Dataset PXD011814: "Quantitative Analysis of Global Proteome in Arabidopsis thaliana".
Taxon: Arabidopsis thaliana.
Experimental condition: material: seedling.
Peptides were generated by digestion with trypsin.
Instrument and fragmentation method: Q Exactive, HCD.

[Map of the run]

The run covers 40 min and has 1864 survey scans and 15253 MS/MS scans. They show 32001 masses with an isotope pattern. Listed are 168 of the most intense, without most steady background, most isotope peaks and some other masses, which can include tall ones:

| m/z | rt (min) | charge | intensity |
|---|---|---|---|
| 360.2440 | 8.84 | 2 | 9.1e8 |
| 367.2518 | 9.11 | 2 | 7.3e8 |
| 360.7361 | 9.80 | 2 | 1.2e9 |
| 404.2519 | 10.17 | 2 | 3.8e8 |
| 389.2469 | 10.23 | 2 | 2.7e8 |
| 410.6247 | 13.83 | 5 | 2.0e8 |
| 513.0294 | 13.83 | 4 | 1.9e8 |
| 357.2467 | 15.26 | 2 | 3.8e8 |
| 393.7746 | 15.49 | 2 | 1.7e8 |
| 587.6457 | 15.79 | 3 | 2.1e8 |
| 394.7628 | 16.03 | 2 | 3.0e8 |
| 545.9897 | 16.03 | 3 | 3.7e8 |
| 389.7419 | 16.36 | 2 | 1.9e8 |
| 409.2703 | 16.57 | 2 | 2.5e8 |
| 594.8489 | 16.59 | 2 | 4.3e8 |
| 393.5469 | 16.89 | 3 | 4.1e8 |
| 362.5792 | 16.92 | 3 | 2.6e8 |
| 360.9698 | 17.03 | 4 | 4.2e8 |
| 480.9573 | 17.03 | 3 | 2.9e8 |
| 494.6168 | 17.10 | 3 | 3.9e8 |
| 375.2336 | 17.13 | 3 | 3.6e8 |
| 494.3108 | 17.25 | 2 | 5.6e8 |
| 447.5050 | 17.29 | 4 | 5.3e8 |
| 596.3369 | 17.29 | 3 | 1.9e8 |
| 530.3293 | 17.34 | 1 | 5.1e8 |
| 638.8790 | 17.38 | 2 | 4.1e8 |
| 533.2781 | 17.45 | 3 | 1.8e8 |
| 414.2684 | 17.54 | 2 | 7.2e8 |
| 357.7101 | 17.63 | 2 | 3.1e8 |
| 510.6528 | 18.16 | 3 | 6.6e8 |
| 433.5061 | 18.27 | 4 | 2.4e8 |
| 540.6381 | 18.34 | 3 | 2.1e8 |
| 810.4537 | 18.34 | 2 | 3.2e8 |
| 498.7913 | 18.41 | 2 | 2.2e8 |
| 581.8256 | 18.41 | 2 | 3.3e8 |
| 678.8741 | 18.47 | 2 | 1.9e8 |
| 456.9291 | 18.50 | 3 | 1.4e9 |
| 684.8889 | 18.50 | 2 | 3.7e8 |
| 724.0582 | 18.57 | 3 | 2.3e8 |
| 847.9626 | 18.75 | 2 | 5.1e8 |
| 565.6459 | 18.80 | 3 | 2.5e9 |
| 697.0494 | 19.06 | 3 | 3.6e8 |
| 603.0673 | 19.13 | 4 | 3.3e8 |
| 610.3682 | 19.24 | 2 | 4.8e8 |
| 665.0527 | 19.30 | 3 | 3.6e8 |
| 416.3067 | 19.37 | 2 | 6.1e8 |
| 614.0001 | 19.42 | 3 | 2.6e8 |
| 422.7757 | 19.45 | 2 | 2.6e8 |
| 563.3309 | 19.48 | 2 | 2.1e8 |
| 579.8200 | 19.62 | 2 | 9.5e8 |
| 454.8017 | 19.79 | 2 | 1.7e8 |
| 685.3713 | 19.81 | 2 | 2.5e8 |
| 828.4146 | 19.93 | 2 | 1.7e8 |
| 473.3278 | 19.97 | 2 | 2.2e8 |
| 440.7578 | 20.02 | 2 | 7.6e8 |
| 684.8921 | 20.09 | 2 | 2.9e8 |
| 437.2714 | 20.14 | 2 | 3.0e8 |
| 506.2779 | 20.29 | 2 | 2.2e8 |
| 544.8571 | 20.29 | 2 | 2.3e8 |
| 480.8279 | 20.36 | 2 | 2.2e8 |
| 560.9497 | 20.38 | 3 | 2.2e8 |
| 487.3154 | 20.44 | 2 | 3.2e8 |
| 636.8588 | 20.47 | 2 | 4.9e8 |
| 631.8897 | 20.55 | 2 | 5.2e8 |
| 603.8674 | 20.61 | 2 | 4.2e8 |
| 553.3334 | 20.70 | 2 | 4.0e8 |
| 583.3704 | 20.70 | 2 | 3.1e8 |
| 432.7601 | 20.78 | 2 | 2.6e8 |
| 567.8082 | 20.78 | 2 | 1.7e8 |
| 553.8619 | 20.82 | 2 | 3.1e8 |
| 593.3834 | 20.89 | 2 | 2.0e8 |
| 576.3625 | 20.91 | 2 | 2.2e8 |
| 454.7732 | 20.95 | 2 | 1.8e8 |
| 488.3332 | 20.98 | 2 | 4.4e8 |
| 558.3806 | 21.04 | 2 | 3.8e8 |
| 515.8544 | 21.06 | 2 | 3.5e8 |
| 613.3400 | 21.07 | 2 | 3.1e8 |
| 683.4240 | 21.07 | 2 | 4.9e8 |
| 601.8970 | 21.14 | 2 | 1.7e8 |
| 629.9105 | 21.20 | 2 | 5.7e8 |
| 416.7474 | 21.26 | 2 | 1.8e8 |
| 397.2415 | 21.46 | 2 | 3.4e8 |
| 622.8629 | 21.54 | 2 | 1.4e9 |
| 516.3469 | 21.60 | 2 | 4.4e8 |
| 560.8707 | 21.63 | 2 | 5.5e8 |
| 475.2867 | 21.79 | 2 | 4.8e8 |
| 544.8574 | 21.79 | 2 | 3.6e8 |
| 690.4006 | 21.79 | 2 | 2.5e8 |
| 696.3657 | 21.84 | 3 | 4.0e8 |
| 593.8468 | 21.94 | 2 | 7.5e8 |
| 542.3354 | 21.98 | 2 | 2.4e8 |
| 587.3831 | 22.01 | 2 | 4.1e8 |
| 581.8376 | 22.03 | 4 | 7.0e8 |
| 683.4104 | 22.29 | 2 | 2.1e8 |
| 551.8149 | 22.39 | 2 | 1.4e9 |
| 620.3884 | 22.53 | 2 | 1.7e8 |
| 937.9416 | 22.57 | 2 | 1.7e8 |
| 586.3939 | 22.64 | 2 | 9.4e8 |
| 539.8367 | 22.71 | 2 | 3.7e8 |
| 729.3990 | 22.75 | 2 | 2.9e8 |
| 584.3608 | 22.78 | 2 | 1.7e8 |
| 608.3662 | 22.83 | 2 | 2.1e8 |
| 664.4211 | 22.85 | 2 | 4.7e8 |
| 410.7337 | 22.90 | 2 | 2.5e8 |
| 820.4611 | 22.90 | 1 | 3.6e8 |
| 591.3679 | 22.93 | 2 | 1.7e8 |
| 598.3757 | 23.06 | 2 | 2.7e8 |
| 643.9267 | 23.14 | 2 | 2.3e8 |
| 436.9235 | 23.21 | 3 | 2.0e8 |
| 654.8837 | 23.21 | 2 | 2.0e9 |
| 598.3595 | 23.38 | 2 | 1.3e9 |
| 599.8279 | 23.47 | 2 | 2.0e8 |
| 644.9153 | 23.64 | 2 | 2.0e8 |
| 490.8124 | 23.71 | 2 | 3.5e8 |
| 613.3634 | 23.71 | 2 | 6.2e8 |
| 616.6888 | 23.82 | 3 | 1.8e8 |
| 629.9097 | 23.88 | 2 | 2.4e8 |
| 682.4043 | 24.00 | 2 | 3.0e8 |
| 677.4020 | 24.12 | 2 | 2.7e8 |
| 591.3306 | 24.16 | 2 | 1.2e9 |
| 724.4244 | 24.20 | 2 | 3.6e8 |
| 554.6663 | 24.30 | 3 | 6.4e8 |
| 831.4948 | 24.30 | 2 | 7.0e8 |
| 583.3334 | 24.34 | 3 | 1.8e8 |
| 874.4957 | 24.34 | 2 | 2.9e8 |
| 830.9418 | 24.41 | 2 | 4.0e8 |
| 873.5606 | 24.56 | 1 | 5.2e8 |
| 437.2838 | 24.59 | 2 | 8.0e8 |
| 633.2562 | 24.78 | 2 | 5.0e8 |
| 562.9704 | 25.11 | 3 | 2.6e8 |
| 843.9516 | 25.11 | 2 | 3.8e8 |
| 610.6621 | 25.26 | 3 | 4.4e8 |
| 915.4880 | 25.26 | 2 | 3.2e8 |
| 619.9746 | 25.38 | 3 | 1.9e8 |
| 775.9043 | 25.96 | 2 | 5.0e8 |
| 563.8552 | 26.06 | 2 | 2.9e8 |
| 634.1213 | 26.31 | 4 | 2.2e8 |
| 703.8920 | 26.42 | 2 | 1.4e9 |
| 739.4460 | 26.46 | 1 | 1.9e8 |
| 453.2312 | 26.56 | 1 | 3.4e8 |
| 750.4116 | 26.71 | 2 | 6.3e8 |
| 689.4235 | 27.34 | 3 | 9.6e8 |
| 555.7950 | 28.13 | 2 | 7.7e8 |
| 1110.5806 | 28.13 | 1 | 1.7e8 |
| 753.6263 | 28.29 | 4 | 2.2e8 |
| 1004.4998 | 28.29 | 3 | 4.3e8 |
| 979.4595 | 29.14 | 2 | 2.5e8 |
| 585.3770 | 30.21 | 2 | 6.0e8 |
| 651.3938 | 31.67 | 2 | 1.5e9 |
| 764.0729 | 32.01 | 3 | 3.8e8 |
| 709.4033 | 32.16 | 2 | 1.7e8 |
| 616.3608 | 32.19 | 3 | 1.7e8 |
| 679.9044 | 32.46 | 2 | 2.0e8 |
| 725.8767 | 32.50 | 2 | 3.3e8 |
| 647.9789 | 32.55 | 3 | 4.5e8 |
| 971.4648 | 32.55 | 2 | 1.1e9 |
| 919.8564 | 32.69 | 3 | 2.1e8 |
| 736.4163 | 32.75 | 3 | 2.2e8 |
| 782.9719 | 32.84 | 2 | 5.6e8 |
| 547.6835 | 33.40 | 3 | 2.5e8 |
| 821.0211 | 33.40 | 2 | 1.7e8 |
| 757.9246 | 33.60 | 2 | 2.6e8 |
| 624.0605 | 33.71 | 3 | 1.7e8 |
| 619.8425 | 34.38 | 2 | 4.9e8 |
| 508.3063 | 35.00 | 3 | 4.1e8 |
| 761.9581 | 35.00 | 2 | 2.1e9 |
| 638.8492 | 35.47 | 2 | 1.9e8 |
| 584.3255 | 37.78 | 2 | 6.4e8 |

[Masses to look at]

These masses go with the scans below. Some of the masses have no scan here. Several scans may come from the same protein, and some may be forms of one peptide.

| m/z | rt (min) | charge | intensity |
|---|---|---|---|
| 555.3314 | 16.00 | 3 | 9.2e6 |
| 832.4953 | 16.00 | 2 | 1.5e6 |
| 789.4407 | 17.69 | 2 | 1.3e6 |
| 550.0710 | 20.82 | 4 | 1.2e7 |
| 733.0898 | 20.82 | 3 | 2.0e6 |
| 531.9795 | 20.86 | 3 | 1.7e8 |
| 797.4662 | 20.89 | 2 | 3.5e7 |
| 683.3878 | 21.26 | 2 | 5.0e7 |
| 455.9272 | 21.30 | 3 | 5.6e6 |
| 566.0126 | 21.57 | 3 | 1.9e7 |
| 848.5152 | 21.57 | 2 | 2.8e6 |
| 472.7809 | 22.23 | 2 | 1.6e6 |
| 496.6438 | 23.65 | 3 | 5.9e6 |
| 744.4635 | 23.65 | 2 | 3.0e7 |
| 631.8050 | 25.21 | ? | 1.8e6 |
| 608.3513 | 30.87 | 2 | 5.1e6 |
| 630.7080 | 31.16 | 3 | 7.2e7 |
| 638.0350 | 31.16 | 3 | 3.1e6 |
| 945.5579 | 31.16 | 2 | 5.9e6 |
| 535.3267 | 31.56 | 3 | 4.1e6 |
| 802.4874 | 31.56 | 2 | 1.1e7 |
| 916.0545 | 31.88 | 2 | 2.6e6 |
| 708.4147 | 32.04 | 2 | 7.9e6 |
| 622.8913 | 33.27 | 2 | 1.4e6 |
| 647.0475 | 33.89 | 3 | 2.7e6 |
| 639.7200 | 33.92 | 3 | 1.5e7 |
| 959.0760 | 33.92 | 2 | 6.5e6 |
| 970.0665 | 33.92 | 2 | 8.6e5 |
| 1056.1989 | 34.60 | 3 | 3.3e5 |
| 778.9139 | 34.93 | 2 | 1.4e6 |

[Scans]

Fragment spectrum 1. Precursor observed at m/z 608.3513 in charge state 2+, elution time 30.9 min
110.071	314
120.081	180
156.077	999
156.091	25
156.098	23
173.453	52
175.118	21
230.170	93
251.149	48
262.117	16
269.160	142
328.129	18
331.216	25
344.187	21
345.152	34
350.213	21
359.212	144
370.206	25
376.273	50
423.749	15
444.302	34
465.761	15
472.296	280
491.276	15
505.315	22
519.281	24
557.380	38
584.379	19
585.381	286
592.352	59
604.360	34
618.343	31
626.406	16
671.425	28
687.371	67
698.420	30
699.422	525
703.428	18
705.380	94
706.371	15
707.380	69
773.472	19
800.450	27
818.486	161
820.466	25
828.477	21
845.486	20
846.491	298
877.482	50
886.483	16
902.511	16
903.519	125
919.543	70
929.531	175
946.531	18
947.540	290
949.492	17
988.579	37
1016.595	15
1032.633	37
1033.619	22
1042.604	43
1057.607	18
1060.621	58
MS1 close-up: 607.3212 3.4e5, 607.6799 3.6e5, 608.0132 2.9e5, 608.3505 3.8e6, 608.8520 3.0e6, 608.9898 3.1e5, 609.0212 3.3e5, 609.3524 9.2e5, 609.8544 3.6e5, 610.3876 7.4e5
Best match: [+229.1629]-ELINFTLH (prob. 0.99)
From: Phosphomannomutase (PMM, O80840)
Marked peaks: y1 = 156.077 | y2 = 269.160 | y3 = 370.206 | b1 = 359.212 | b2 = 472.296 | b3 = 585.381 | b4 = 699.422 | b5 = 846.491 | b6 = 947.540 | b7 = 1060.621 | y2-H2O = 251.149 | b5-H2O = 828.477 | b6-H2O = 929.531 | b7-H2O = 1042.604 | a1 = 331.216 | a2 = 444.302 | a3 = 557.380 | a4 = 671.425 | a6 = 919.543 | a7 = 1032.633 | int. NF = 262.117 | imm(H) = 110.071 | imm(F) = 120.081 | tag ion = 230.170

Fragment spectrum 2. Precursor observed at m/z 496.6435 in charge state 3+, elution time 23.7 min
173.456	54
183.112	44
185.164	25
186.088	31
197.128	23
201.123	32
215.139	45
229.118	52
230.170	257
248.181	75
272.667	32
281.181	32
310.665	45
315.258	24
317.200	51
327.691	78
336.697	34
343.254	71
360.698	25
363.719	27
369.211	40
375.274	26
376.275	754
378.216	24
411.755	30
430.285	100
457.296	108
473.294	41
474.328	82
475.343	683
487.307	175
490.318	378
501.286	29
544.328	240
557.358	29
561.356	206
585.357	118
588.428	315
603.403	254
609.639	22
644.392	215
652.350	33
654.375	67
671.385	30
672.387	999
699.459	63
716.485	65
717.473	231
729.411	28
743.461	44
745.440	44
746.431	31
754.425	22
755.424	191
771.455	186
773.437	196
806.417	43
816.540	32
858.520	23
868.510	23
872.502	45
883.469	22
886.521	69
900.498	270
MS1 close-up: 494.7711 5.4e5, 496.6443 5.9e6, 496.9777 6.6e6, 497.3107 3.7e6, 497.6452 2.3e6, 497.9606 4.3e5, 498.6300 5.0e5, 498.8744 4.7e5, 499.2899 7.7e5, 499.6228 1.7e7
Best match: [+229.1629]-SLGGQVEIVK[+229.1629] (prob. 0.99)
From: Divinyl chlorophyllide a 8-vinyl-reductase, chloroplastic (DVR, Q1H537)
Marked peaks: y1 = 376.275 | y2 = 475.343 | y3 = 588.428 | y4 = 717.473 | y5 = 816.540 | b1 = 317.200 | b2 = 430.285 | b3 = 487.307 | b4 = 544.328 | b5 = 672.387 | b6 = 771.455 | b7 = 900.498 | y4-H2O = 699.459 | b5-H2O = 654.375 | b6-NH3 = 754.425 | b7-NH3 = 883.469 | a5 = 644.392 | a6 = 743.461 | a7 = 872.502 | int. GQ = 186.088 | int. VE-CO = 201.123 | int. VE = 229.118 | tag ion = 230.170

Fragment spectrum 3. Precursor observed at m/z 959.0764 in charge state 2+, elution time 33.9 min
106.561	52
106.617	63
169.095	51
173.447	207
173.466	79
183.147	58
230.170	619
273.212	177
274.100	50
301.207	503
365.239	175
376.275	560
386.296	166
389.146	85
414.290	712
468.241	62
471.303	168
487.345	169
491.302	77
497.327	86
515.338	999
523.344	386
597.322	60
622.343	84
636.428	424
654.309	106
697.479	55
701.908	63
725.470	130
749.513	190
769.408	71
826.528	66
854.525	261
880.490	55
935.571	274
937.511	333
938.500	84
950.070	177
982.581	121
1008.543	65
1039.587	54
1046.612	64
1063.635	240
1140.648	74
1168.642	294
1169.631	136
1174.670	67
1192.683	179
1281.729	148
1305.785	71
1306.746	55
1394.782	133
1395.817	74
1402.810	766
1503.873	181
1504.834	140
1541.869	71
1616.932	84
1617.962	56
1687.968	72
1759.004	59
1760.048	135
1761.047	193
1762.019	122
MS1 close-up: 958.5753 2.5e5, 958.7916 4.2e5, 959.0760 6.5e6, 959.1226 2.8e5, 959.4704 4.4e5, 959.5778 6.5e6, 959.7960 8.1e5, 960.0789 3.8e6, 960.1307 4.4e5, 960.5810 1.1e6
Best match: [+229.1629]-ALTPLEQGEILFK[+229.1629] (prob. 0.99)
From: Divinyl chlorophyllide a 8-vinyl-reductase, chloroplastic (DVR, Q1H537)
Marked peaks: y1 = 376.275 | y2 = 523.344 | y3 = 636.428 | y4 = 749.513 | y6 = 935.571 | y7 = 1063.635 | y8 = 1192.683 | y9 = 1305.785 | y10 = 1402.810 | y10^2 = 701.908 | y11 = 1503.873 | y12 = 1616.932 | b1 = 301.207 | b2 = 414.290 | b3 = 515.338 | b5 = 725.470 | b6 = 854.525 | b7 = 982.581 | b8 = 1039.587 | b9 = 1168.642 | b10 = 1281.729 | b11 = 1394.782 | b12 = 1541.869 | y7-NH3 = 1046.612 | y8-H2O = 1174.670 | b3-H2O = 497.327 | a1 = 273.212 | a2 = 386.296 | a3 = 487.345 | a5 = 697.479 | a6 = 826.528 | a9 = 1140.648 | parent-H2O^2 = 950.070 | int. PLEQGE = 654.309 | tag ion = 230.170

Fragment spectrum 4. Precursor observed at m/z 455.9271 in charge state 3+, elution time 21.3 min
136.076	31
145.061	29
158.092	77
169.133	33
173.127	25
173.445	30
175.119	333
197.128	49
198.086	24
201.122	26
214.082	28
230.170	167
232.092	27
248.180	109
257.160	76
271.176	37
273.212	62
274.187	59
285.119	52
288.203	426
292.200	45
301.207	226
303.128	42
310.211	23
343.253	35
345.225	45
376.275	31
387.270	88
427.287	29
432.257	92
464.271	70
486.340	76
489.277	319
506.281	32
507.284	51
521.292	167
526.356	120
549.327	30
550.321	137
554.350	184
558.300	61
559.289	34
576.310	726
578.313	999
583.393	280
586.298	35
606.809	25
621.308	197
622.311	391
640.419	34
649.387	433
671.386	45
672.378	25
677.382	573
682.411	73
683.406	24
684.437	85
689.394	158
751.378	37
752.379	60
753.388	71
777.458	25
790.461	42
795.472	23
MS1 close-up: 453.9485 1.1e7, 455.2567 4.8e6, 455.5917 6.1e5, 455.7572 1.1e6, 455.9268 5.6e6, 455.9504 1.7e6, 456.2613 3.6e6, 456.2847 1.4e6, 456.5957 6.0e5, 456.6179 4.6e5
Best match: [+229.1629]-AYGGVLSGSAVR (prob. 0.99)
From: Large ribosomal subunit protein eL34y (RPL34B, Q9FE65) (or a close relative)
Marked peaks: y1 = 175.119 | y2 = 274.187 | y3 = 345.225 | y4 = 432.257 | y5 = 489.277 | y6 = 576.310 | y7 = 689.394 | b1 = 301.207 | b2 = 464.271 | b3 = 521.292 | b4 = 578.313 | b5 = 677.382 | b6 = 790.461 | y1-NH3 = 158.092 | y2-NH3 = 257.160 | y6-H2O = 558.300 | y7-H2O = 671.386 | a1 = 273.212 | a4 = 550.321 | a5 = 649.387 | int. SG = 145.061 | int. LS-CO = 173.127 | int. LS = 201.122 | int. SGS-H2O = 214.082 | int. SGS = 232.092 | int. SGSA = 303.128 | imm(Y) = 136.076 | tag ion = 230.170
Likely co-fragmented peptide: [+229.1629]-APGVQTPVIVR/3 at m/z 455.95, with y3 = 387.270 | y4 = 486.340 | b4 = 554.350 | y5 = 583.393 | b5 = 682.411 | y6 = 684.437

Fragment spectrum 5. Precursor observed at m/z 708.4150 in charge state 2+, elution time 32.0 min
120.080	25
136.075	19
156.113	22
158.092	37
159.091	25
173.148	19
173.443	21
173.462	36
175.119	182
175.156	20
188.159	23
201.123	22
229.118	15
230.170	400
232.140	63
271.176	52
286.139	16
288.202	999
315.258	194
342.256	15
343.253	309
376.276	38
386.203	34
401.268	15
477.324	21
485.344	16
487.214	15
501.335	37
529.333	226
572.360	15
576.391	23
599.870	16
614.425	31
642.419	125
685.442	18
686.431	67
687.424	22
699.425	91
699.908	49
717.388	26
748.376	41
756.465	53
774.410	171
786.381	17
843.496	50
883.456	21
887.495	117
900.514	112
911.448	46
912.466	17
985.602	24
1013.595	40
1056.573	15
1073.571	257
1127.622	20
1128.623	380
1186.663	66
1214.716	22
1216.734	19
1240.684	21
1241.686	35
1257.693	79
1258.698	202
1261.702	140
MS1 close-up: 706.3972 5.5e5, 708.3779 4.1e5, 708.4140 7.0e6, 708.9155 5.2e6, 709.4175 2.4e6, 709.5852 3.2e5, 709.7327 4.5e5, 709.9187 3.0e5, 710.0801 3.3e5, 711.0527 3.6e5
Best match: [+229.1629]-IWIGGSGIDLR (prob. 0.99)
From: Glutamine synthetase, chloroplastic/mitochondrial (GLN2, Q43127)
Marked peaks: y1 = 175.119 | y2 = 288.202 | y7 = 717.388 | y8 = 774.410 | y9 = 887.495 | y10 = 1073.571 | b1 = 343.253 | b2 = 529.333 | b3 = 642.419 | b5 = 756.465 | b6 = 843.496 | b7 = 900.514 | b8 = 1013.595 | b9 = 1128.623 | y1-NH3 = 158.092 | y2-NH3 = 271.176 | y3-NH3 = 386.203 | a1 = 315.258 | a2 = 501.335 | a3 = 614.425 | a8 = 985.602 | int. ID-CO = 201.123 | int. ID = 229.118 | int. GID = 286.139 | imm(W) = 159.091 | tag ion = 230.170

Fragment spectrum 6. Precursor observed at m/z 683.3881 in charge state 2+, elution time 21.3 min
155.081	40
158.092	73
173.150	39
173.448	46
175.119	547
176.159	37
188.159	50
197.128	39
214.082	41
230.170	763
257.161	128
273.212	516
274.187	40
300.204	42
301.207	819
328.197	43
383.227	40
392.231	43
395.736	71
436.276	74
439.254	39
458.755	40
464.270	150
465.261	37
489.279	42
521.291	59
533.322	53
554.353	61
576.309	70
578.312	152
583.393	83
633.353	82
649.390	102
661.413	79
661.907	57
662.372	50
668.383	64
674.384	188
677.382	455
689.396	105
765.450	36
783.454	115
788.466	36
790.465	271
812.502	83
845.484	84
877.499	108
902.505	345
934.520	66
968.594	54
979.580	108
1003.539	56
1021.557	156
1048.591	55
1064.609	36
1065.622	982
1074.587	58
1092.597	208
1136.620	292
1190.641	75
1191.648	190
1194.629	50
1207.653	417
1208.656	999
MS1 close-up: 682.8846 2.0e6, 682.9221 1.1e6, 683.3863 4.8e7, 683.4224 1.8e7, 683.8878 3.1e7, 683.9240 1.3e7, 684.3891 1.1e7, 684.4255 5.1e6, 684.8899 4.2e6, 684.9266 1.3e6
Same neutral mass as scan 4, in a different charge state and at about the same time. Recurring here: that scan's b4, b5, b6, y1, y2, y5, y6 and y7.
Best match: [+229.1629]-AYGGVLSGSAVR (prob. 0.99)
From: Large ribosomal subunit protein eL34y (RPL34B, Q9FE65) (or a close relative)
Marked peaks: y1 = 175.119 | y2 = 274.187 | y5 = 489.279 | y6 = 576.309 | y7 = 689.396 | y8 = 788.466 | y9 = 845.484 | y10 = 902.505 | b1 = 301.207 | b2 = 464.270 | b3 = 521.291 | b4 = 578.312 | b5 = 677.382 | b6 = 790.465 | b7 = 877.499 | b8 = 934.520 | b9 = 1021.557 | b10 = 1092.597 | b11 = 1191.648 | y1-NH3 = 158.092 | y2-NH3 = 257.161 | y3-NH3 = 328.197 | b9-H2O = 1003.539 | b10-H2O = 1074.587 | a1 = 273.212 | a2 = 436.276 | a5 = 649.390 | parent-H2O^2 = 674.384 | tag ion = 230.170
Likely co-fragmented peptide: [+229.1629]-APGVQTPVIVR/2 at m/z 683.42, with b4 = 554.353 | y5 = 583.393 | b6 = 783.454 | y7 = 812.502 | y9 = 968.594 | b8 = 979.580

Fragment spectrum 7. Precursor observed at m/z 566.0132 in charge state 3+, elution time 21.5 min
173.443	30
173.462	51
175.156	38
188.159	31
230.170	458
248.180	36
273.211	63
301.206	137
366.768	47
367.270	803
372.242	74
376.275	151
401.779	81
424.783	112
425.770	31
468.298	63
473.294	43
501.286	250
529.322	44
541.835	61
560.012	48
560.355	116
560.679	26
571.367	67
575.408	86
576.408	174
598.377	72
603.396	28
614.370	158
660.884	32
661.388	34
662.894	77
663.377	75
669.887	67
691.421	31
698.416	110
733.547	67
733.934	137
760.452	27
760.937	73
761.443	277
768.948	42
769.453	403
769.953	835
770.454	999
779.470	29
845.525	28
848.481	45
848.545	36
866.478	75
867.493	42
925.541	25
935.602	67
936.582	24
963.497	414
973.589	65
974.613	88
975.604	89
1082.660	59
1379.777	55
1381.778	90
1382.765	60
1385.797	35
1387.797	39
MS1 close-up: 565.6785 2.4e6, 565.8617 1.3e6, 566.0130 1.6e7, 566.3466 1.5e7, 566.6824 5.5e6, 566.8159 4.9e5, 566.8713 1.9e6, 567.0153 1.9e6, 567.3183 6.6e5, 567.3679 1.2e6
Best match: [+229.1629]-AAEIFSN[+0.9840]K[+229.1629]K[+229.1629] (prob. 0.99)
From: Glutamine synthetase, chloroplastic/mitochondrial (GLN2, Q43127)
Marked peaks: y1 = 376.275 | y2 = 733.547 | y2^2 = 367.270 | y3 = 848.545 | y3^2 = 424.783 | y4 = 935.602 | y4^2 = 468.298 | y5 = 1082.660 | y5^2 = 541.835 | y6^2 = 598.377 | y7^2 = 662.894 | y8^2 = 698.416 | b1 = 301.206 | b2 = 372.242 | b3 = 501.286 | b4 = 614.370 | b5 = 761.443 | b6 = 848.481 | b7 = 963.497 | b8^2 = 660.884 | a1 = 273.211 | a3 = 473.294 | parent-H2O^3 = 560.012 | tag ion = 230.170 | b8^2 M+1 = 661.388

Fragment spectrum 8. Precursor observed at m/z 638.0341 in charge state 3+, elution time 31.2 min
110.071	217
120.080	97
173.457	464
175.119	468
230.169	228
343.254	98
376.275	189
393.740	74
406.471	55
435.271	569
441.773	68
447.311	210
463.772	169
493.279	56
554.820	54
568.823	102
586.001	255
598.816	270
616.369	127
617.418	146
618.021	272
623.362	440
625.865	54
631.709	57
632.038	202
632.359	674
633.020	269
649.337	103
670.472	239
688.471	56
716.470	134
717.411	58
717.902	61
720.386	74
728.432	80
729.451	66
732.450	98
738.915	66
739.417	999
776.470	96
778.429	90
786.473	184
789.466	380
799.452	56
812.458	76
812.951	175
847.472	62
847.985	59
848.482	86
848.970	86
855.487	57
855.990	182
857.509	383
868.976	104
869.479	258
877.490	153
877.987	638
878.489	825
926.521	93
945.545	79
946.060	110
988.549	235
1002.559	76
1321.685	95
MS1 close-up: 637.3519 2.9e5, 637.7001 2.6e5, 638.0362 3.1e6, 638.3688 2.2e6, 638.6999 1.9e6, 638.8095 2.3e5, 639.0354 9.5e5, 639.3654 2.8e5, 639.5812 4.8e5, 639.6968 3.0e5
Best match: no reliable match

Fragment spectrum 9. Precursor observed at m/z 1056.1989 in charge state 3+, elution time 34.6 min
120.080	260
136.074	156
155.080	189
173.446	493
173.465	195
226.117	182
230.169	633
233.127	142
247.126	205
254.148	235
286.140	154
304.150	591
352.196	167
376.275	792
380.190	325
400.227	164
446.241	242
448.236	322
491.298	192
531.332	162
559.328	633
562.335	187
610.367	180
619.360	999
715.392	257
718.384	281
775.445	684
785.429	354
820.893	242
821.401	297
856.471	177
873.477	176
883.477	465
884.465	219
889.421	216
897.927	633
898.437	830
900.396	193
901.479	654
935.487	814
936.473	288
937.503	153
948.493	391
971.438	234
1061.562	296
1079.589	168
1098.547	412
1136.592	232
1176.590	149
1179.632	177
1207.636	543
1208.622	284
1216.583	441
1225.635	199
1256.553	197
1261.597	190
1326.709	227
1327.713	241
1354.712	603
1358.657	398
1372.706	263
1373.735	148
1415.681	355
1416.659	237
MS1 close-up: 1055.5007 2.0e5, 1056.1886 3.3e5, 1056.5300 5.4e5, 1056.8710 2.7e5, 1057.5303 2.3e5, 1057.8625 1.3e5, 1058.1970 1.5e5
Best match: [+229.1629]-W[+31.9898]PLGWPVGAFPGPQGPYYC[+57.0215]GVGADK[+229.1629] (prob. 0.90)
From: Glutamine synthetase, chloroplastic/mitochondrial (GLN2, Q43127)
Marked peaks: y1 = 376.275 | y2 = 491.298 | y3 = 562.335 | y4 = 619.360 | y6 = 775.445 | y7 = 935.487 | y8 = 1098.547 | y9 = 1261.597 | y10 = 1358.657 | y11 = 1415.681 | y13^2 = 820.893 | y15^2 = 897.927 | b1 = 448.236 | b4 = 715.392 | b5 = 901.479 | b9 = 1225.635 | b10 = 1372.706 | y15-NH3^2 = 889.421 | b5-H2O = 883.477 | b7-H2O = 1079.589 | b8-H2O = 1136.592 | b9-H2O = 1207.636 | b10-H2O = 1354.712 | a5 = 873.477 | int. PG = 155.080 | int. PQ = 226.117 | int. PVG = 254.148 | int. PGPQ = 380.190 | imm(F) = 120.080 | imm(Y) = 136.074 | tag ion = 230.169 | y13^2 M+1 = 821.401

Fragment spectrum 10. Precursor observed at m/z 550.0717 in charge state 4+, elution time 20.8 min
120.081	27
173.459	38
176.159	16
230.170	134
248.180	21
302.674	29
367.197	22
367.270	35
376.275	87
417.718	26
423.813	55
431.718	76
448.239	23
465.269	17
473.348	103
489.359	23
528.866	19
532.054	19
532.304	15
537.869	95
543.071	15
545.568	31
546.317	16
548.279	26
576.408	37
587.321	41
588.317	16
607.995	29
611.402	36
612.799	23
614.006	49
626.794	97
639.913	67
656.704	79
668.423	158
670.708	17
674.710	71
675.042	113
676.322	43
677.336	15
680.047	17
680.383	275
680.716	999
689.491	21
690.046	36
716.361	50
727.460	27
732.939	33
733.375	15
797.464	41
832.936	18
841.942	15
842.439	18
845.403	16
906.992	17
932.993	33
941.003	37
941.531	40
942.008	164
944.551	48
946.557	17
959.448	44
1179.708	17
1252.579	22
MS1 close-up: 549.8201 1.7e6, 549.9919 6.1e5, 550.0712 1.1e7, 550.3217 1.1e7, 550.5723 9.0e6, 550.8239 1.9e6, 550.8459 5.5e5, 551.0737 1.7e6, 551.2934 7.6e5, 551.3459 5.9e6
Best match: [+229.1629]-SMREEGGFEVIK[+229.1629]K[+229.1629] (prob. 0.99)
From: Glutamine synthetase, chloroplastic/mitochondrial (GLN2, Q43127)
Marked peaks: y1 = 376.275 | y2^2 = 367.270 | y3^2 = 423.813 | y4^2 = 473.348 | y5^2 = 537.869 | y6^2 = 611.402 | y7^2 = 639.913 | y8^2 = 668.423 | y9^2 = 732.939 | y10^2 = 797.464 | b2 = 448.239 | b3^2 = 302.674 | b4^2 = 367.197 | b5^2 = 431.718 | b9 = 1252.579 | b9^2 = 626.794 | b10^2 = 676.322 | b12^3 = 607.995 | y5-H2O^2 = 528.866 | b3-NH3 = 587.321 | b4-NH3 = 716.361 | b5-NH3 = 845.403 | b7-NH3 = 959.448 | parent-H2O^4 = 545.568 | imm(F) = 120.081 | tag ion = 230.170

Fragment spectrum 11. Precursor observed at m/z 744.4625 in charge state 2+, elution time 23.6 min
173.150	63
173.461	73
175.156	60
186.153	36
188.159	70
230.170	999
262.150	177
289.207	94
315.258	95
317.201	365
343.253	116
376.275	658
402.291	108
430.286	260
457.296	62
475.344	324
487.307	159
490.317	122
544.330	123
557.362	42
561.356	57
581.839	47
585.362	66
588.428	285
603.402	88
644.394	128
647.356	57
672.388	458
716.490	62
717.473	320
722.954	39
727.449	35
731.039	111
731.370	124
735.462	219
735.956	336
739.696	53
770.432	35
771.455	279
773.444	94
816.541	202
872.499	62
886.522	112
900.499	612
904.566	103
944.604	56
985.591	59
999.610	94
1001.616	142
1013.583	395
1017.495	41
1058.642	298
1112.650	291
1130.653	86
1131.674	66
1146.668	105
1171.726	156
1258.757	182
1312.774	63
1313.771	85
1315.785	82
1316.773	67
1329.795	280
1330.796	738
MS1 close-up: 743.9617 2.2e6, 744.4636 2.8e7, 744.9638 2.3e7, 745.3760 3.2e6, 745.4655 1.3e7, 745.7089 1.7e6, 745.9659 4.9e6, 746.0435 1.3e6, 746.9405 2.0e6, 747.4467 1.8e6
The same neutral mass as scan 2, at another charge and at about the same time. Shared peaks include scan 2's b5, b6, b7, y1, y2, y3, y4 and y5.
Best match: [+229.1629]-SLGGQVEIVK[+229.1629] (prob. 0.99)
From: Divinyl chlorophyllide a 8-vinyl-reductase, chloroplastic (DVR, Q1H537)
Marked peaks: y1 = 376.275 | y2 = 475.344 | y3 = 588.428 | y4 = 717.473 | y5 = 816.541 | y6 = 944.604 | y7 = 1001.616 | y8 = 1058.642 | y9 = 1171.726 | b1 = 317.201 | b2 = 430.286 | b3 = 487.307 | b4 = 544.330 | b5 = 672.388 | b6 = 771.455 | b7 = 900.499 | b8 = 1013.583 | b9 = 1112.650 | a1 = 289.207 | a2 = 402.291 | a5 = 644.394 | a7 = 872.499 | a8 = 985.591 | parent-H2O^2 = 735.462 | parent-NH3^2 = 735.956 | tag ion = 230.170

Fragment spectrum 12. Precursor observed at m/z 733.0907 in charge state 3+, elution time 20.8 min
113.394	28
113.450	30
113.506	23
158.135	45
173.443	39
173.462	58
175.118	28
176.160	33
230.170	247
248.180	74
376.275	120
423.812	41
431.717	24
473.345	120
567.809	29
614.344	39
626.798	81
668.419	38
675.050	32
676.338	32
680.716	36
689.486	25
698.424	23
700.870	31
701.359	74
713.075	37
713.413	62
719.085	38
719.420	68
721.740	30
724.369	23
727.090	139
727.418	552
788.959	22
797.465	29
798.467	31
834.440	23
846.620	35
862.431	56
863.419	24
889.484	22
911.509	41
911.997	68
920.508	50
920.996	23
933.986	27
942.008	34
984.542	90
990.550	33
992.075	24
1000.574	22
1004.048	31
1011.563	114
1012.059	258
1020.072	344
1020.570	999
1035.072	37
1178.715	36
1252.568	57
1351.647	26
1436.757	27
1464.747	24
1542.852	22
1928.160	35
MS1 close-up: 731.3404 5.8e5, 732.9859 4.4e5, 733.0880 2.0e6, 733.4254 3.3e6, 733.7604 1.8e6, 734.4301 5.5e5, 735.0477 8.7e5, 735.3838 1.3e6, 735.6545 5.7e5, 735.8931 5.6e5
Same neutral mass as scan 10, at another charge and at about the same time. The peaks in common include scan 10's b9, b9^2, b10^2, y1, y3^2, y4^2, y8^2 and y10^2.
Best match: [+229.1629]-SMREEGGFEVIK[+229.1629]K[+229.1629] (prob. 0.99)
From: Glutamine synthetase, chloroplastic/mitochondrial (GLN2, Q43127)
Marked peaks: y1 = 376.275 | y3 = 846.620 | y3^2 = 423.812 | y4^2 = 473.345 | y8^2 = 668.419 | y10^2 = 797.465 | b5 = 862.431 | b5^2 = 431.717 | b9 = 1252.568 | b9^2 = 626.798 | b10 = 1351.647 | b10^2 = 676.338 | b11 = 1464.747 | b12^2 = 911.509 | y10-NH3^2 = 788.959 | b11-NH3^2 = 724.369 | parent-H2O^3 = 727.090 | parent-NH3^3 = 727.418 | tag ion = 230.170

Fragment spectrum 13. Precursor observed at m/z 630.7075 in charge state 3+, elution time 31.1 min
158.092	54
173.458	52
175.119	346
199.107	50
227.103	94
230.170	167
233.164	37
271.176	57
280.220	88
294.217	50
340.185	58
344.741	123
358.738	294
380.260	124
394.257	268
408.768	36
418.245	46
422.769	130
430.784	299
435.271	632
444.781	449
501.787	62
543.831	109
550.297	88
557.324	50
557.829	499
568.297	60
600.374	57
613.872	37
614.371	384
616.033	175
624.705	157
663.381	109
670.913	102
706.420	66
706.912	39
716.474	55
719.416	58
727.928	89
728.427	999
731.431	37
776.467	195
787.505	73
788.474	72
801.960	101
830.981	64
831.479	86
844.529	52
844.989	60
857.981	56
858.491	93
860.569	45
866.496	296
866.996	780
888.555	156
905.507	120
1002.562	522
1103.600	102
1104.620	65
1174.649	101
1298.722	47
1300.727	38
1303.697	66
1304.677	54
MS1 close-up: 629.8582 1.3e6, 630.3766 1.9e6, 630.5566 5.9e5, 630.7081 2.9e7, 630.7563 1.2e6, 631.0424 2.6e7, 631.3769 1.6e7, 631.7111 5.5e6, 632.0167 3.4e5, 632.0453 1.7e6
Best match: [+229.1629]-K[+229.1629]EATPELLDFIR (prob. 0.99)
From: Phosphomannomutase (PMM, O80840)
Marked peaks: y1 = 175.119 | y3 = 435.271 | y4 = 550.297 | y5 = 663.381 | y6 = 776.467 | y7 = 905.507 | y8 = 1002.562 | y8^2 = 501.787 | y9 = 1103.600 | y10 = 1174.649 | y11 = 1303.697 | b1^2 = 294.217 | b2 = 716.474 | b2^2 = 358.738 | b3 = 787.505 | b3^2 = 394.257 | b4 = 888.555 | b4^2 = 444.781 | b6^2 = 557.829 | b7^2 = 614.371 | b8^2 = 670.913 | b9^2 = 728.427 | b10^2 = 801.960 | y1-NH3 = 158.092 | y2-NH3 = 271.176 | y3-NH3 = 418.245 | b9-H2O^2 = 719.416 | parent-H2O^3 = 624.705 | int. TP = 199.107 | int. PE = 227.103 | int. PEL = 340.185 | int. PELLD = 568.297 | tag ion = 230.170

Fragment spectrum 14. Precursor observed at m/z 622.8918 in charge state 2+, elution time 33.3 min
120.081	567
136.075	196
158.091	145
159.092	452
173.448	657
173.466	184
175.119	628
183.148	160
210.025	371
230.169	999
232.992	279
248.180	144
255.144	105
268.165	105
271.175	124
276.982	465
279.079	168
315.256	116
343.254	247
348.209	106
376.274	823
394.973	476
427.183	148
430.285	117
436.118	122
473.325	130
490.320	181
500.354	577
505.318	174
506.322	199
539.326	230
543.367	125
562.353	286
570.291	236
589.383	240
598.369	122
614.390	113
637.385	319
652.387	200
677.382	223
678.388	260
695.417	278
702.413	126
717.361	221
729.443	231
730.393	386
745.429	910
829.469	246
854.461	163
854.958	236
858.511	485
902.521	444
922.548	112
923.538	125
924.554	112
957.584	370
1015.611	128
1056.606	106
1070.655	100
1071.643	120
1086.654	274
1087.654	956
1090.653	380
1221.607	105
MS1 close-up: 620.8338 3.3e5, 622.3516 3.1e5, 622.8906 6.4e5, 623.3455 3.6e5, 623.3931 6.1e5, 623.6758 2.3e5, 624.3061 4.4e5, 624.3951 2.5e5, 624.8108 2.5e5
Best match: [+229.1629]-LSLSDLVLR (prob. 0.99)
From: Exonuclease DPD1, chloroplastic/mitochondrial (DPD1, Q682U6)
Marked peaks: y1 = 175.119 | y4 = 500.354 | y6 = 702.413 | y8 = 902.521 | b1 = 343.254 | b2 = 430.285 | b3 = 543.367 | b5 = 745.429 | b6 = 858.511 | b7 = 957.584 | b8 = 1070.655 | y1-NH3 = 158.091 | y2-NH3 = 271.175 | a1 = 315.256 | tag ion = 230.169

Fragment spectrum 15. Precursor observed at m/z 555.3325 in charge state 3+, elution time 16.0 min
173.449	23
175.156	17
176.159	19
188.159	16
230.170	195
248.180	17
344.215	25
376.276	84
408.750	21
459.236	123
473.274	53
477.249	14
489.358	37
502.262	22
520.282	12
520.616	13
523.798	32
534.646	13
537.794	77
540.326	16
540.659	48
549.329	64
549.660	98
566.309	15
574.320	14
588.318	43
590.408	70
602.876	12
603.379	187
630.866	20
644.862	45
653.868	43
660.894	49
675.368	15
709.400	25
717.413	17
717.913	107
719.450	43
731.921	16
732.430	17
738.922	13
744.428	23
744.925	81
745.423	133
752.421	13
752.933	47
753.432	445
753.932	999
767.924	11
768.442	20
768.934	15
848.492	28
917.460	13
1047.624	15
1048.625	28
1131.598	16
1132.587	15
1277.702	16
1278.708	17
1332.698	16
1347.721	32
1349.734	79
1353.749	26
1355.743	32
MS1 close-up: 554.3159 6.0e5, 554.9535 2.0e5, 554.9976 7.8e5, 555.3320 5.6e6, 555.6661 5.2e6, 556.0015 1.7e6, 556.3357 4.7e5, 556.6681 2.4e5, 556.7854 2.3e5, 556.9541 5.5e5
Best match: [+229.1629]-NDK[+229.1629]EETLK[+229.1629] (prob. 0.99)
From: Divinyl chlorophyllide a 8-vinyl-reductase, chloroplastic (DVR, Q1H537)
Marked peaks: y1 = 376.276 | y2 = 489.358 | y3 = 590.408 | y4 = 719.450 | y5 = 848.492 | y6^2 = 603.379 | y7^2 = 660.894 | b1 = 344.215 | b2 = 459.236 | b3^2 = 408.750 | b4^2 = 473.274 | b5^2 = 537.794 | b6^2 = 588.318 | b7^2 = 644.862 | parent-H2O^3 = 549.329 | parent-NH3^3 = 549.660 | tag ion = 230.170

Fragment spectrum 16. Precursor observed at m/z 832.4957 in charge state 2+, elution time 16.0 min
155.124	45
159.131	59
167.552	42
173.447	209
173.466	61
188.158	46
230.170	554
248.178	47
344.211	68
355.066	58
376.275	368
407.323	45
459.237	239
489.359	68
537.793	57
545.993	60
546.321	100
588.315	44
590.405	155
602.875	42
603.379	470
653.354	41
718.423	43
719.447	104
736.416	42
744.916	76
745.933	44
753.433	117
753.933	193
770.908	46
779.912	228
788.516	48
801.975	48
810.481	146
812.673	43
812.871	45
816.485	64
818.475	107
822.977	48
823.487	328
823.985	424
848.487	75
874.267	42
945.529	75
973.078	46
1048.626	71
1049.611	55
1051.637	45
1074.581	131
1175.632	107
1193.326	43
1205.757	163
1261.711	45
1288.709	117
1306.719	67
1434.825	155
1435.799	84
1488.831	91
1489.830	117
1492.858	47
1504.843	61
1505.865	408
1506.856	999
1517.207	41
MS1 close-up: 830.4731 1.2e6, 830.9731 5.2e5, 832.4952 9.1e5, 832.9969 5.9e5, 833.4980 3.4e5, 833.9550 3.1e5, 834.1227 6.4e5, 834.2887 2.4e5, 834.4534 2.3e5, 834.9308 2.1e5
The same neutral mass as scan 15, at another charge and at about the same time. The peaks in common include that scan's b5^2, b6^2, y1, y2, y3, y4, y5 and y6^2.
Best match: [+229.1629]-NDK[+229.1629]EETLK[+229.1629] (prob. 0.99)
From: Divinyl chlorophyllide a 8-vinyl-reductase, chloroplastic (DVR, Q1H537)
Marked peaks: y1 = 376.275 | y2 = 489.359 | y3 = 590.405 | y4 = 719.447 | y5 = 848.487 | y6 = 1205.757 | y6^2 = 603.379 | b1 = 344.211 | b2 = 459.237 | b3 = 816.485 | b4 = 945.529 | b5 = 1074.581 | b5^2 = 537.793 | b6 = 1175.632 | b6^2 = 588.315 | b7 = 1288.709 | parent-H2O^2 = 823.487 | parent-NH3^2 = 823.985 | tag ion = 230.170

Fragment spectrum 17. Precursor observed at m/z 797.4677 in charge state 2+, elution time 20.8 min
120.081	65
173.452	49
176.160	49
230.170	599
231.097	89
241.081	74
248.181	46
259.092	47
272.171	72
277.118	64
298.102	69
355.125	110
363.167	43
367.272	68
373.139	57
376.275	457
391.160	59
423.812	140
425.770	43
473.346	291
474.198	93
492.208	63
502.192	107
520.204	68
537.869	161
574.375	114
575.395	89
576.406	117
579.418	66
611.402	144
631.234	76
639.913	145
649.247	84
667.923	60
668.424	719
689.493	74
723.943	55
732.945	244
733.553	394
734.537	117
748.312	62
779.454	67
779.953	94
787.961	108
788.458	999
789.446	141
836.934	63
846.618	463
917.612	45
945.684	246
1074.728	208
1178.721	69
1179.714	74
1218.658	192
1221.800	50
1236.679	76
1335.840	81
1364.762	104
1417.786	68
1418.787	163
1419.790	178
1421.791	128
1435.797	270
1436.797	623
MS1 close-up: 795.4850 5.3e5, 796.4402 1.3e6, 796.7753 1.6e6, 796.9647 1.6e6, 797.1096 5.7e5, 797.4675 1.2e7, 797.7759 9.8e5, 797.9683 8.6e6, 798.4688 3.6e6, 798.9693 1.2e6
Against scan 12, this peptide measures about 603.33 Da lighter. Recurring here: scan 12's y1, y3 and y8^2. Moved by the same mass: scan 12's b9 to 649.247 (b6 here), b10 to 748.312 (b7 here).
Best match: EEGGFEVIK[+229.1629]K[+229.1629] (prob. 0.99)
From: Glutamine synthetase, chloroplastic/mitochondrial (GLN2, Q43127)
Marked peaks: y1 = 376.275 | y3 = 846.618 | y4 = 945.684 | y5 = 1074.728 | y5^2 = 537.869 | y6 = 1221.800 | y6^2 = 611.402 | y7^2 = 639.913 | y8 = 1335.840 | y8^2 = 668.424 | y9^2 = 732.945 | b2 = 259.092 | b4 = 373.139 | b5 = 520.204 | b6 = 649.247 | b7 = 748.312 | b9 = 1218.658 | y9-H2O^2 = 723.943 | b2-H2O = 241.081 | b3-H2O = 298.102 | b4-H2O = 355.125 | b5-H2O = 502.192 | b6-H2O = 631.234 | a2 = 231.097 | a5 = 492.208 | parent-H2O^2 = 788.458 | int. FE = 277.118 | int. EGGF = 391.160 | imm(F) = 120.081 | tag ion = 230.170

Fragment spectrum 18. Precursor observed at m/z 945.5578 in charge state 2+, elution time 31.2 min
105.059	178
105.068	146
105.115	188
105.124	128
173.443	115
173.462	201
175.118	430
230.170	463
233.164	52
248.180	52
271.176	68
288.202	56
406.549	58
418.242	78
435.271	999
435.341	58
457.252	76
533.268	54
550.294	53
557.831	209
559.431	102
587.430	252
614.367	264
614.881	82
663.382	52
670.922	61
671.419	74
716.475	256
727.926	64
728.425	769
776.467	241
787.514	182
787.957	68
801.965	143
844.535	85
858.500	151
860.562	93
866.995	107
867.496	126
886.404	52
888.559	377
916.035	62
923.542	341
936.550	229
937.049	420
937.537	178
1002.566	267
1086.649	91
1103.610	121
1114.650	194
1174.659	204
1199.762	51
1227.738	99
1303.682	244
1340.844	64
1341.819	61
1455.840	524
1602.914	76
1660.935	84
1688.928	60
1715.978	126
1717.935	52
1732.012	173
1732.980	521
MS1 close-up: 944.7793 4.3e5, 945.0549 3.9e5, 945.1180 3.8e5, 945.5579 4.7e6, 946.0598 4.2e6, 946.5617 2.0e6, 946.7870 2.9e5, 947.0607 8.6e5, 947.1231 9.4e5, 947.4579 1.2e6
Same neutral mass as scan 13, in a different charge state and at about the same time. Recurring here: that scan's y3, y4, y5, y6, y8, y9, y10 and y11.
Best match: [+229.1629]-K[+229.1629]EATPELLDFIR (prob. 0.99)
From: Phosphomannomutase (PMM, O80840)
Marked peaks: y1 = 175.118 | y2 = 288.202 | y3 = 435.271 | y4 = 550.294 | y5 = 663.382 | y6 = 776.467 | y8 = 1002.566 | y9 = 1103.610 | y10 = 1174.659 | y11 = 1303.682 | b1 = 587.430 | b2 = 716.475 | b3 = 787.514 | b4 = 888.559 | b6 = 1114.650 | b6^2 = 557.831 | b7 = 1227.738 | b7^2 = 614.367 | b8 = 1340.844 | b8^2 = 670.922 | b9 = 1455.840 | b9^2 = 728.425 | b10 = 1602.914 | b10^2 = 801.965 | b11 = 1715.978 | b11^2 = 858.500 | y2-NH3 = 271.176 | y3-NH3 = 418.242 | y4-NH3 = 533.268 | a1 = 559.431 | a4 = 860.562 | a6 = 1086.649 | parent-H2O^2 = 936.550 | parent-NH3^2 = 937.049 | tag ion = 230.170 | b8^2 M+1 = 671.419

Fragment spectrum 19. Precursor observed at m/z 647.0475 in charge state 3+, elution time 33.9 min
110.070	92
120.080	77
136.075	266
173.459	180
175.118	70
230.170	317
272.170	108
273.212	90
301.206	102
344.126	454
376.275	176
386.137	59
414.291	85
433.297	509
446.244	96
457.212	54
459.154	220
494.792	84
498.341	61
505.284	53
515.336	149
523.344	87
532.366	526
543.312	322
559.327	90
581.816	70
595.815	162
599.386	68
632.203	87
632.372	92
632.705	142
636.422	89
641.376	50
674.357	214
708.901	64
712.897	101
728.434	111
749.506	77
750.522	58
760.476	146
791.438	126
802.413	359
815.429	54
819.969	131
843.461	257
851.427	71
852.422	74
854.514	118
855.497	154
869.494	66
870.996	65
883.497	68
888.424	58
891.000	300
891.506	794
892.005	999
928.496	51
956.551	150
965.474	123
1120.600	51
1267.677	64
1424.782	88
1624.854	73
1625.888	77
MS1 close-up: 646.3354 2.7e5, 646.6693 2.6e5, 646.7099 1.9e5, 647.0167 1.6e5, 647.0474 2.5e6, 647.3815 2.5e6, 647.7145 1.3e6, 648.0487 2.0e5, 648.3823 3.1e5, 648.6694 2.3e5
Compared with scan 3, this peptide measures about 21.98 Da heavier. Recurring here: scan 3's b1, b2, b3, b6, y1, y2, y3 and y4. Shifted by that mass, divided by the ion's charge: scan 3's y10 to 1424.782, y10^2 to 712.897.
Best match: [+229.1629]-ALTPLEQGEILFK[+229.1629] with a sodium ion in place of a proton (+21.982 Da); the site is not settled (prob. 0.90)
From: Divinyl chlorophyllide a 8-vinyl-reductase, chloroplastic (DVR, Q1H537)
Marked peaks: y1 = 376.275 | y2 = 523.344 | y3 = 636.422 | y4 = 749.506 | y7^2 = 543.312 | y10 = 1424.782 | y10^2 = 712.897 | y12^2 = 819.969 | b1 = 301.206 | b2 = 414.291 | b3 = 515.336 | b6 = 854.514 | y5-NH3 = 883.497 | a1 = 273.212 | parent-NH3^3 = 641.376 | imm(F) = 120.080 | tag ion = 230.170

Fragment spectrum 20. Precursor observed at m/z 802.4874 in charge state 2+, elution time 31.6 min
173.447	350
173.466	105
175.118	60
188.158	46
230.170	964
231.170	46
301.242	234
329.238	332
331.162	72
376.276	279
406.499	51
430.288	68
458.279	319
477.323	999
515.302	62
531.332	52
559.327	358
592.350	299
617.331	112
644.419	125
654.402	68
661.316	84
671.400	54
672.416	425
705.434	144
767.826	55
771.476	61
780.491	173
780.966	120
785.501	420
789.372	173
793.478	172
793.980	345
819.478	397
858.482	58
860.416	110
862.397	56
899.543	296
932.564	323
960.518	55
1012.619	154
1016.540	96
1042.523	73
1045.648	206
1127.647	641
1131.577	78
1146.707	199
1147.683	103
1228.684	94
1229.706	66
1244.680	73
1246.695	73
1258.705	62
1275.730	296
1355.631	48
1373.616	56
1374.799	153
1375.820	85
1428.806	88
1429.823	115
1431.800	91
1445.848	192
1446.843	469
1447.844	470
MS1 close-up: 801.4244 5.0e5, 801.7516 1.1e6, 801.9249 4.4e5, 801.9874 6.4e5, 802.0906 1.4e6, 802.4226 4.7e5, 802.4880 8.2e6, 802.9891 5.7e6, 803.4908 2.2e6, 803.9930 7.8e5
Best match: [+229.1629]-VETLLNLDTK[+229.1629] (prob. 0.99)
From: Glutamine synthetase, chloroplastic/mitochondrial (GLN2, Q43127)
Marked peaks: y1 = 376.276 | y2 = 477.323 | y3 = 592.350 | y4 = 705.434 | y5 = 819.478 | y6 = 932.564 | y7 = 1045.648 | y8 = 1146.707 | y9 = 1275.730 | b1 = 329.238 | b2 = 458.279 | b3 = 559.327 | b4 = 672.416 | b5 = 785.501 | b6 = 899.543 | b7 = 1012.619 | b8 = 1127.647 | b9 = 1228.684 | y9-NH3 = 1258.705 | b4-H2O = 654.402 | a1 = 301.242 | a2 = 430.288 | a3 = 531.332 | a4 = 644.419 | parent-H2O^2 = 793.478 | parent-NH3^2 = 793.980 | tag ion = 230.170

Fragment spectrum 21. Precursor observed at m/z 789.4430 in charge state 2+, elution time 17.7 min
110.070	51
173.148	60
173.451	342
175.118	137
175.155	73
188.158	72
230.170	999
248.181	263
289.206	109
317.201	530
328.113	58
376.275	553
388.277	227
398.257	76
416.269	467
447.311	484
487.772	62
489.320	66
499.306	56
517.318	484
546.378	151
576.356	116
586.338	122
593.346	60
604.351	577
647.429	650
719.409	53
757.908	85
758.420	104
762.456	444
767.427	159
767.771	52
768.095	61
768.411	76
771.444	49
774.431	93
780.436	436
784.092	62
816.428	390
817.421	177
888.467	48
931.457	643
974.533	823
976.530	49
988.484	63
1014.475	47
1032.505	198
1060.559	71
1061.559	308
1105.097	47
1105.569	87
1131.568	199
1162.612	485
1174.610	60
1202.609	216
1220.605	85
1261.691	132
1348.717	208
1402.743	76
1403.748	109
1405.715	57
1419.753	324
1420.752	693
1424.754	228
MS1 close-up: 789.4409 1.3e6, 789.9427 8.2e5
Best match: [+229.1629]-SVTSPDDTVAK[+229.1629] (prob. 0.99)
From: Phosphomannomutase (PMM, O80840)
Marked peaks: y1 = 376.275 | y2 = 447.311 | y3 = 546.378 | y4 = 647.429 | y5 = 762.456 | y7 = 974.533 | y7^2 = 487.772 | y8 = 1061.559 | y9 = 1162.612 | y10 = 1261.691 | b1 = 317.201 | b2 = 416.269 | b3 = 517.318 | b4 = 604.351 | b6 = 816.428 | b7 = 931.457 | b8 = 1032.505 | b9 = 1131.568 | b10 = 1202.609 | b2-H2O = 398.257 | b3-H2O = 499.306 | b4-H2O = 586.338 | a1 = 289.206 | a2 = 388.277 | a3 = 489.320 | a4 = 576.356 | a10 = 1174.610 | parent-H2O^2 = 780.436 | int. PDD = 328.113 | tag ion = 230.170

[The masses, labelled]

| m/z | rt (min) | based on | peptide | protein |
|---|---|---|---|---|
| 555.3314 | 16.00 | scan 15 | [+229.1629]-NDK[+229.1629]EETLK[+229.1629] | DVR |
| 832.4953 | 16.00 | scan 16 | [+229.1629]-NDK[+229.1629]EETLK[+229.1629] | DVR |
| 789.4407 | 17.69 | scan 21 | [+229.1629]-SVTSPDDTVAK[+229.1629] | PMM |
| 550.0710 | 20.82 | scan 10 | [+229.1629]-SMREEGGFEVIK[+229.1629]K[+229.1629] | GLN2 |
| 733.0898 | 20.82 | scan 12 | [+229.1629]-SMREEGGFEVIK[+229.1629]K[+229.1629] | GLN2 |
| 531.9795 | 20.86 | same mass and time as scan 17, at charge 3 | EEGGFEVIK[+229.1629]K[+229.1629] | GLN2 |
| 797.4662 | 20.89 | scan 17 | EEGGFEVIK[+229.1629]K[+229.1629] | GLN2 |
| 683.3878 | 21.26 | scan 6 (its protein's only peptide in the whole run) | [+229.1629]-AYGGVLSGSAVR | RPL34B (or a close relative) (rests on one peptide) |
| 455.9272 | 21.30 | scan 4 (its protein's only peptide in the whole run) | [+229.1629]-AYGGVLSGSAVR | RPL34B (or a close relative) (rests on one peptide) |
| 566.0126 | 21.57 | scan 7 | [+229.1629]-AAEIFSN[+0.9840]K[+229.1629]K[+229.1629] | GLN2 |
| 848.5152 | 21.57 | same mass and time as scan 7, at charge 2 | [+229.1629]-AAEIFSN[+0.9840]K[+229.1629]K[+229.1629] | GLN2 |
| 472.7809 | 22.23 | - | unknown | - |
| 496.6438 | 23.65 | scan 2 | [+229.1629]-SLGGQVEIVK[+229.1629] | DVR |
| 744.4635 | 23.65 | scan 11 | [+229.1629]-SLGGQVEIVK[+229.1629] | DVR |
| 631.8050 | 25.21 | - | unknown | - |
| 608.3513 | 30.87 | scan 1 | [+229.1629]-ELINFTLH | PMM |
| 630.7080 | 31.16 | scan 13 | [+229.1629]-K[+229.1629]EATPELLDFIR | PMM |
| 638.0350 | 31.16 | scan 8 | unknown | - |
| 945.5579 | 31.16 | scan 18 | [+229.1629]-K[+229.1629]EATPELLDFIR | PMM |
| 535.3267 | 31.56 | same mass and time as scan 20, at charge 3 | [+229.1629]-VETLLNLDTK[+229.1629] | GLN2 |
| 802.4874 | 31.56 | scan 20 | [+229.1629]-VETLLNLDTK[+229.1629] | GLN2 |
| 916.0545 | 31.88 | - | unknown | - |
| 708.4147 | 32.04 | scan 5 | [+229.1629]-IWIGGSGIDLR | GLN2 |
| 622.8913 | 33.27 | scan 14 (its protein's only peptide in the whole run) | [+229.1629]-LSLSDLVLR | DPD1 (rests on one peptide) |
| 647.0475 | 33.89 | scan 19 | [+229.1629]-ALTPLEQGEILFK[+229.1629] + a sodium ion in place of a proton (+21.982 Da) (site open) | DVR |
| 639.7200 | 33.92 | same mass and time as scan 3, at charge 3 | [+229.1629]-ALTPLEQGEILFK[+229.1629] | DVR |
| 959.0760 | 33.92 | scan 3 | [+229.1629]-ALTPLEQGEILFK[+229.1629] | DVR |
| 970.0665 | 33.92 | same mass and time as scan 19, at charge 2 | [+229.1629]-ALTPLEQGEILFK[+229.1629] with a sodium ion in place of a proton (+21.982 Da) (unlocalised) | DVR |
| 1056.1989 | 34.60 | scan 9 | [+229.1629]-W[+31.9898]PLGWPVGAFPGPQGPYYC[+57.0215]GVGADK[+229.1629] | GLN2 |
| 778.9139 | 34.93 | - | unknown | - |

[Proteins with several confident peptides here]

- Scans 1, 13, 18 and 21: 3 peptides of Phosphomannomutase (PMM, O80840). These scans cover residues 23-34, 99-106 and 229-239 of its 246 residues.
- Scans 2, 3, 11, 15, 16 and 19: 3 peptides of Divinyl chlorophyllide a 8-vinyl-reductase, chloroplastic (DVR, Q1H537). These scans cover residues 124-131, 250-259 and 309-321 of its 417 residues.
- Scans 5, 7, 9, 10, 12, 17 and 20: 6 peptides of Glutamine synthetase, chloroplastic/mitochondrial (GLN2, Q43127). These scans cover residues 62-71, 82-92, 168-176, 199-223 and 314-326 of its 430 residues.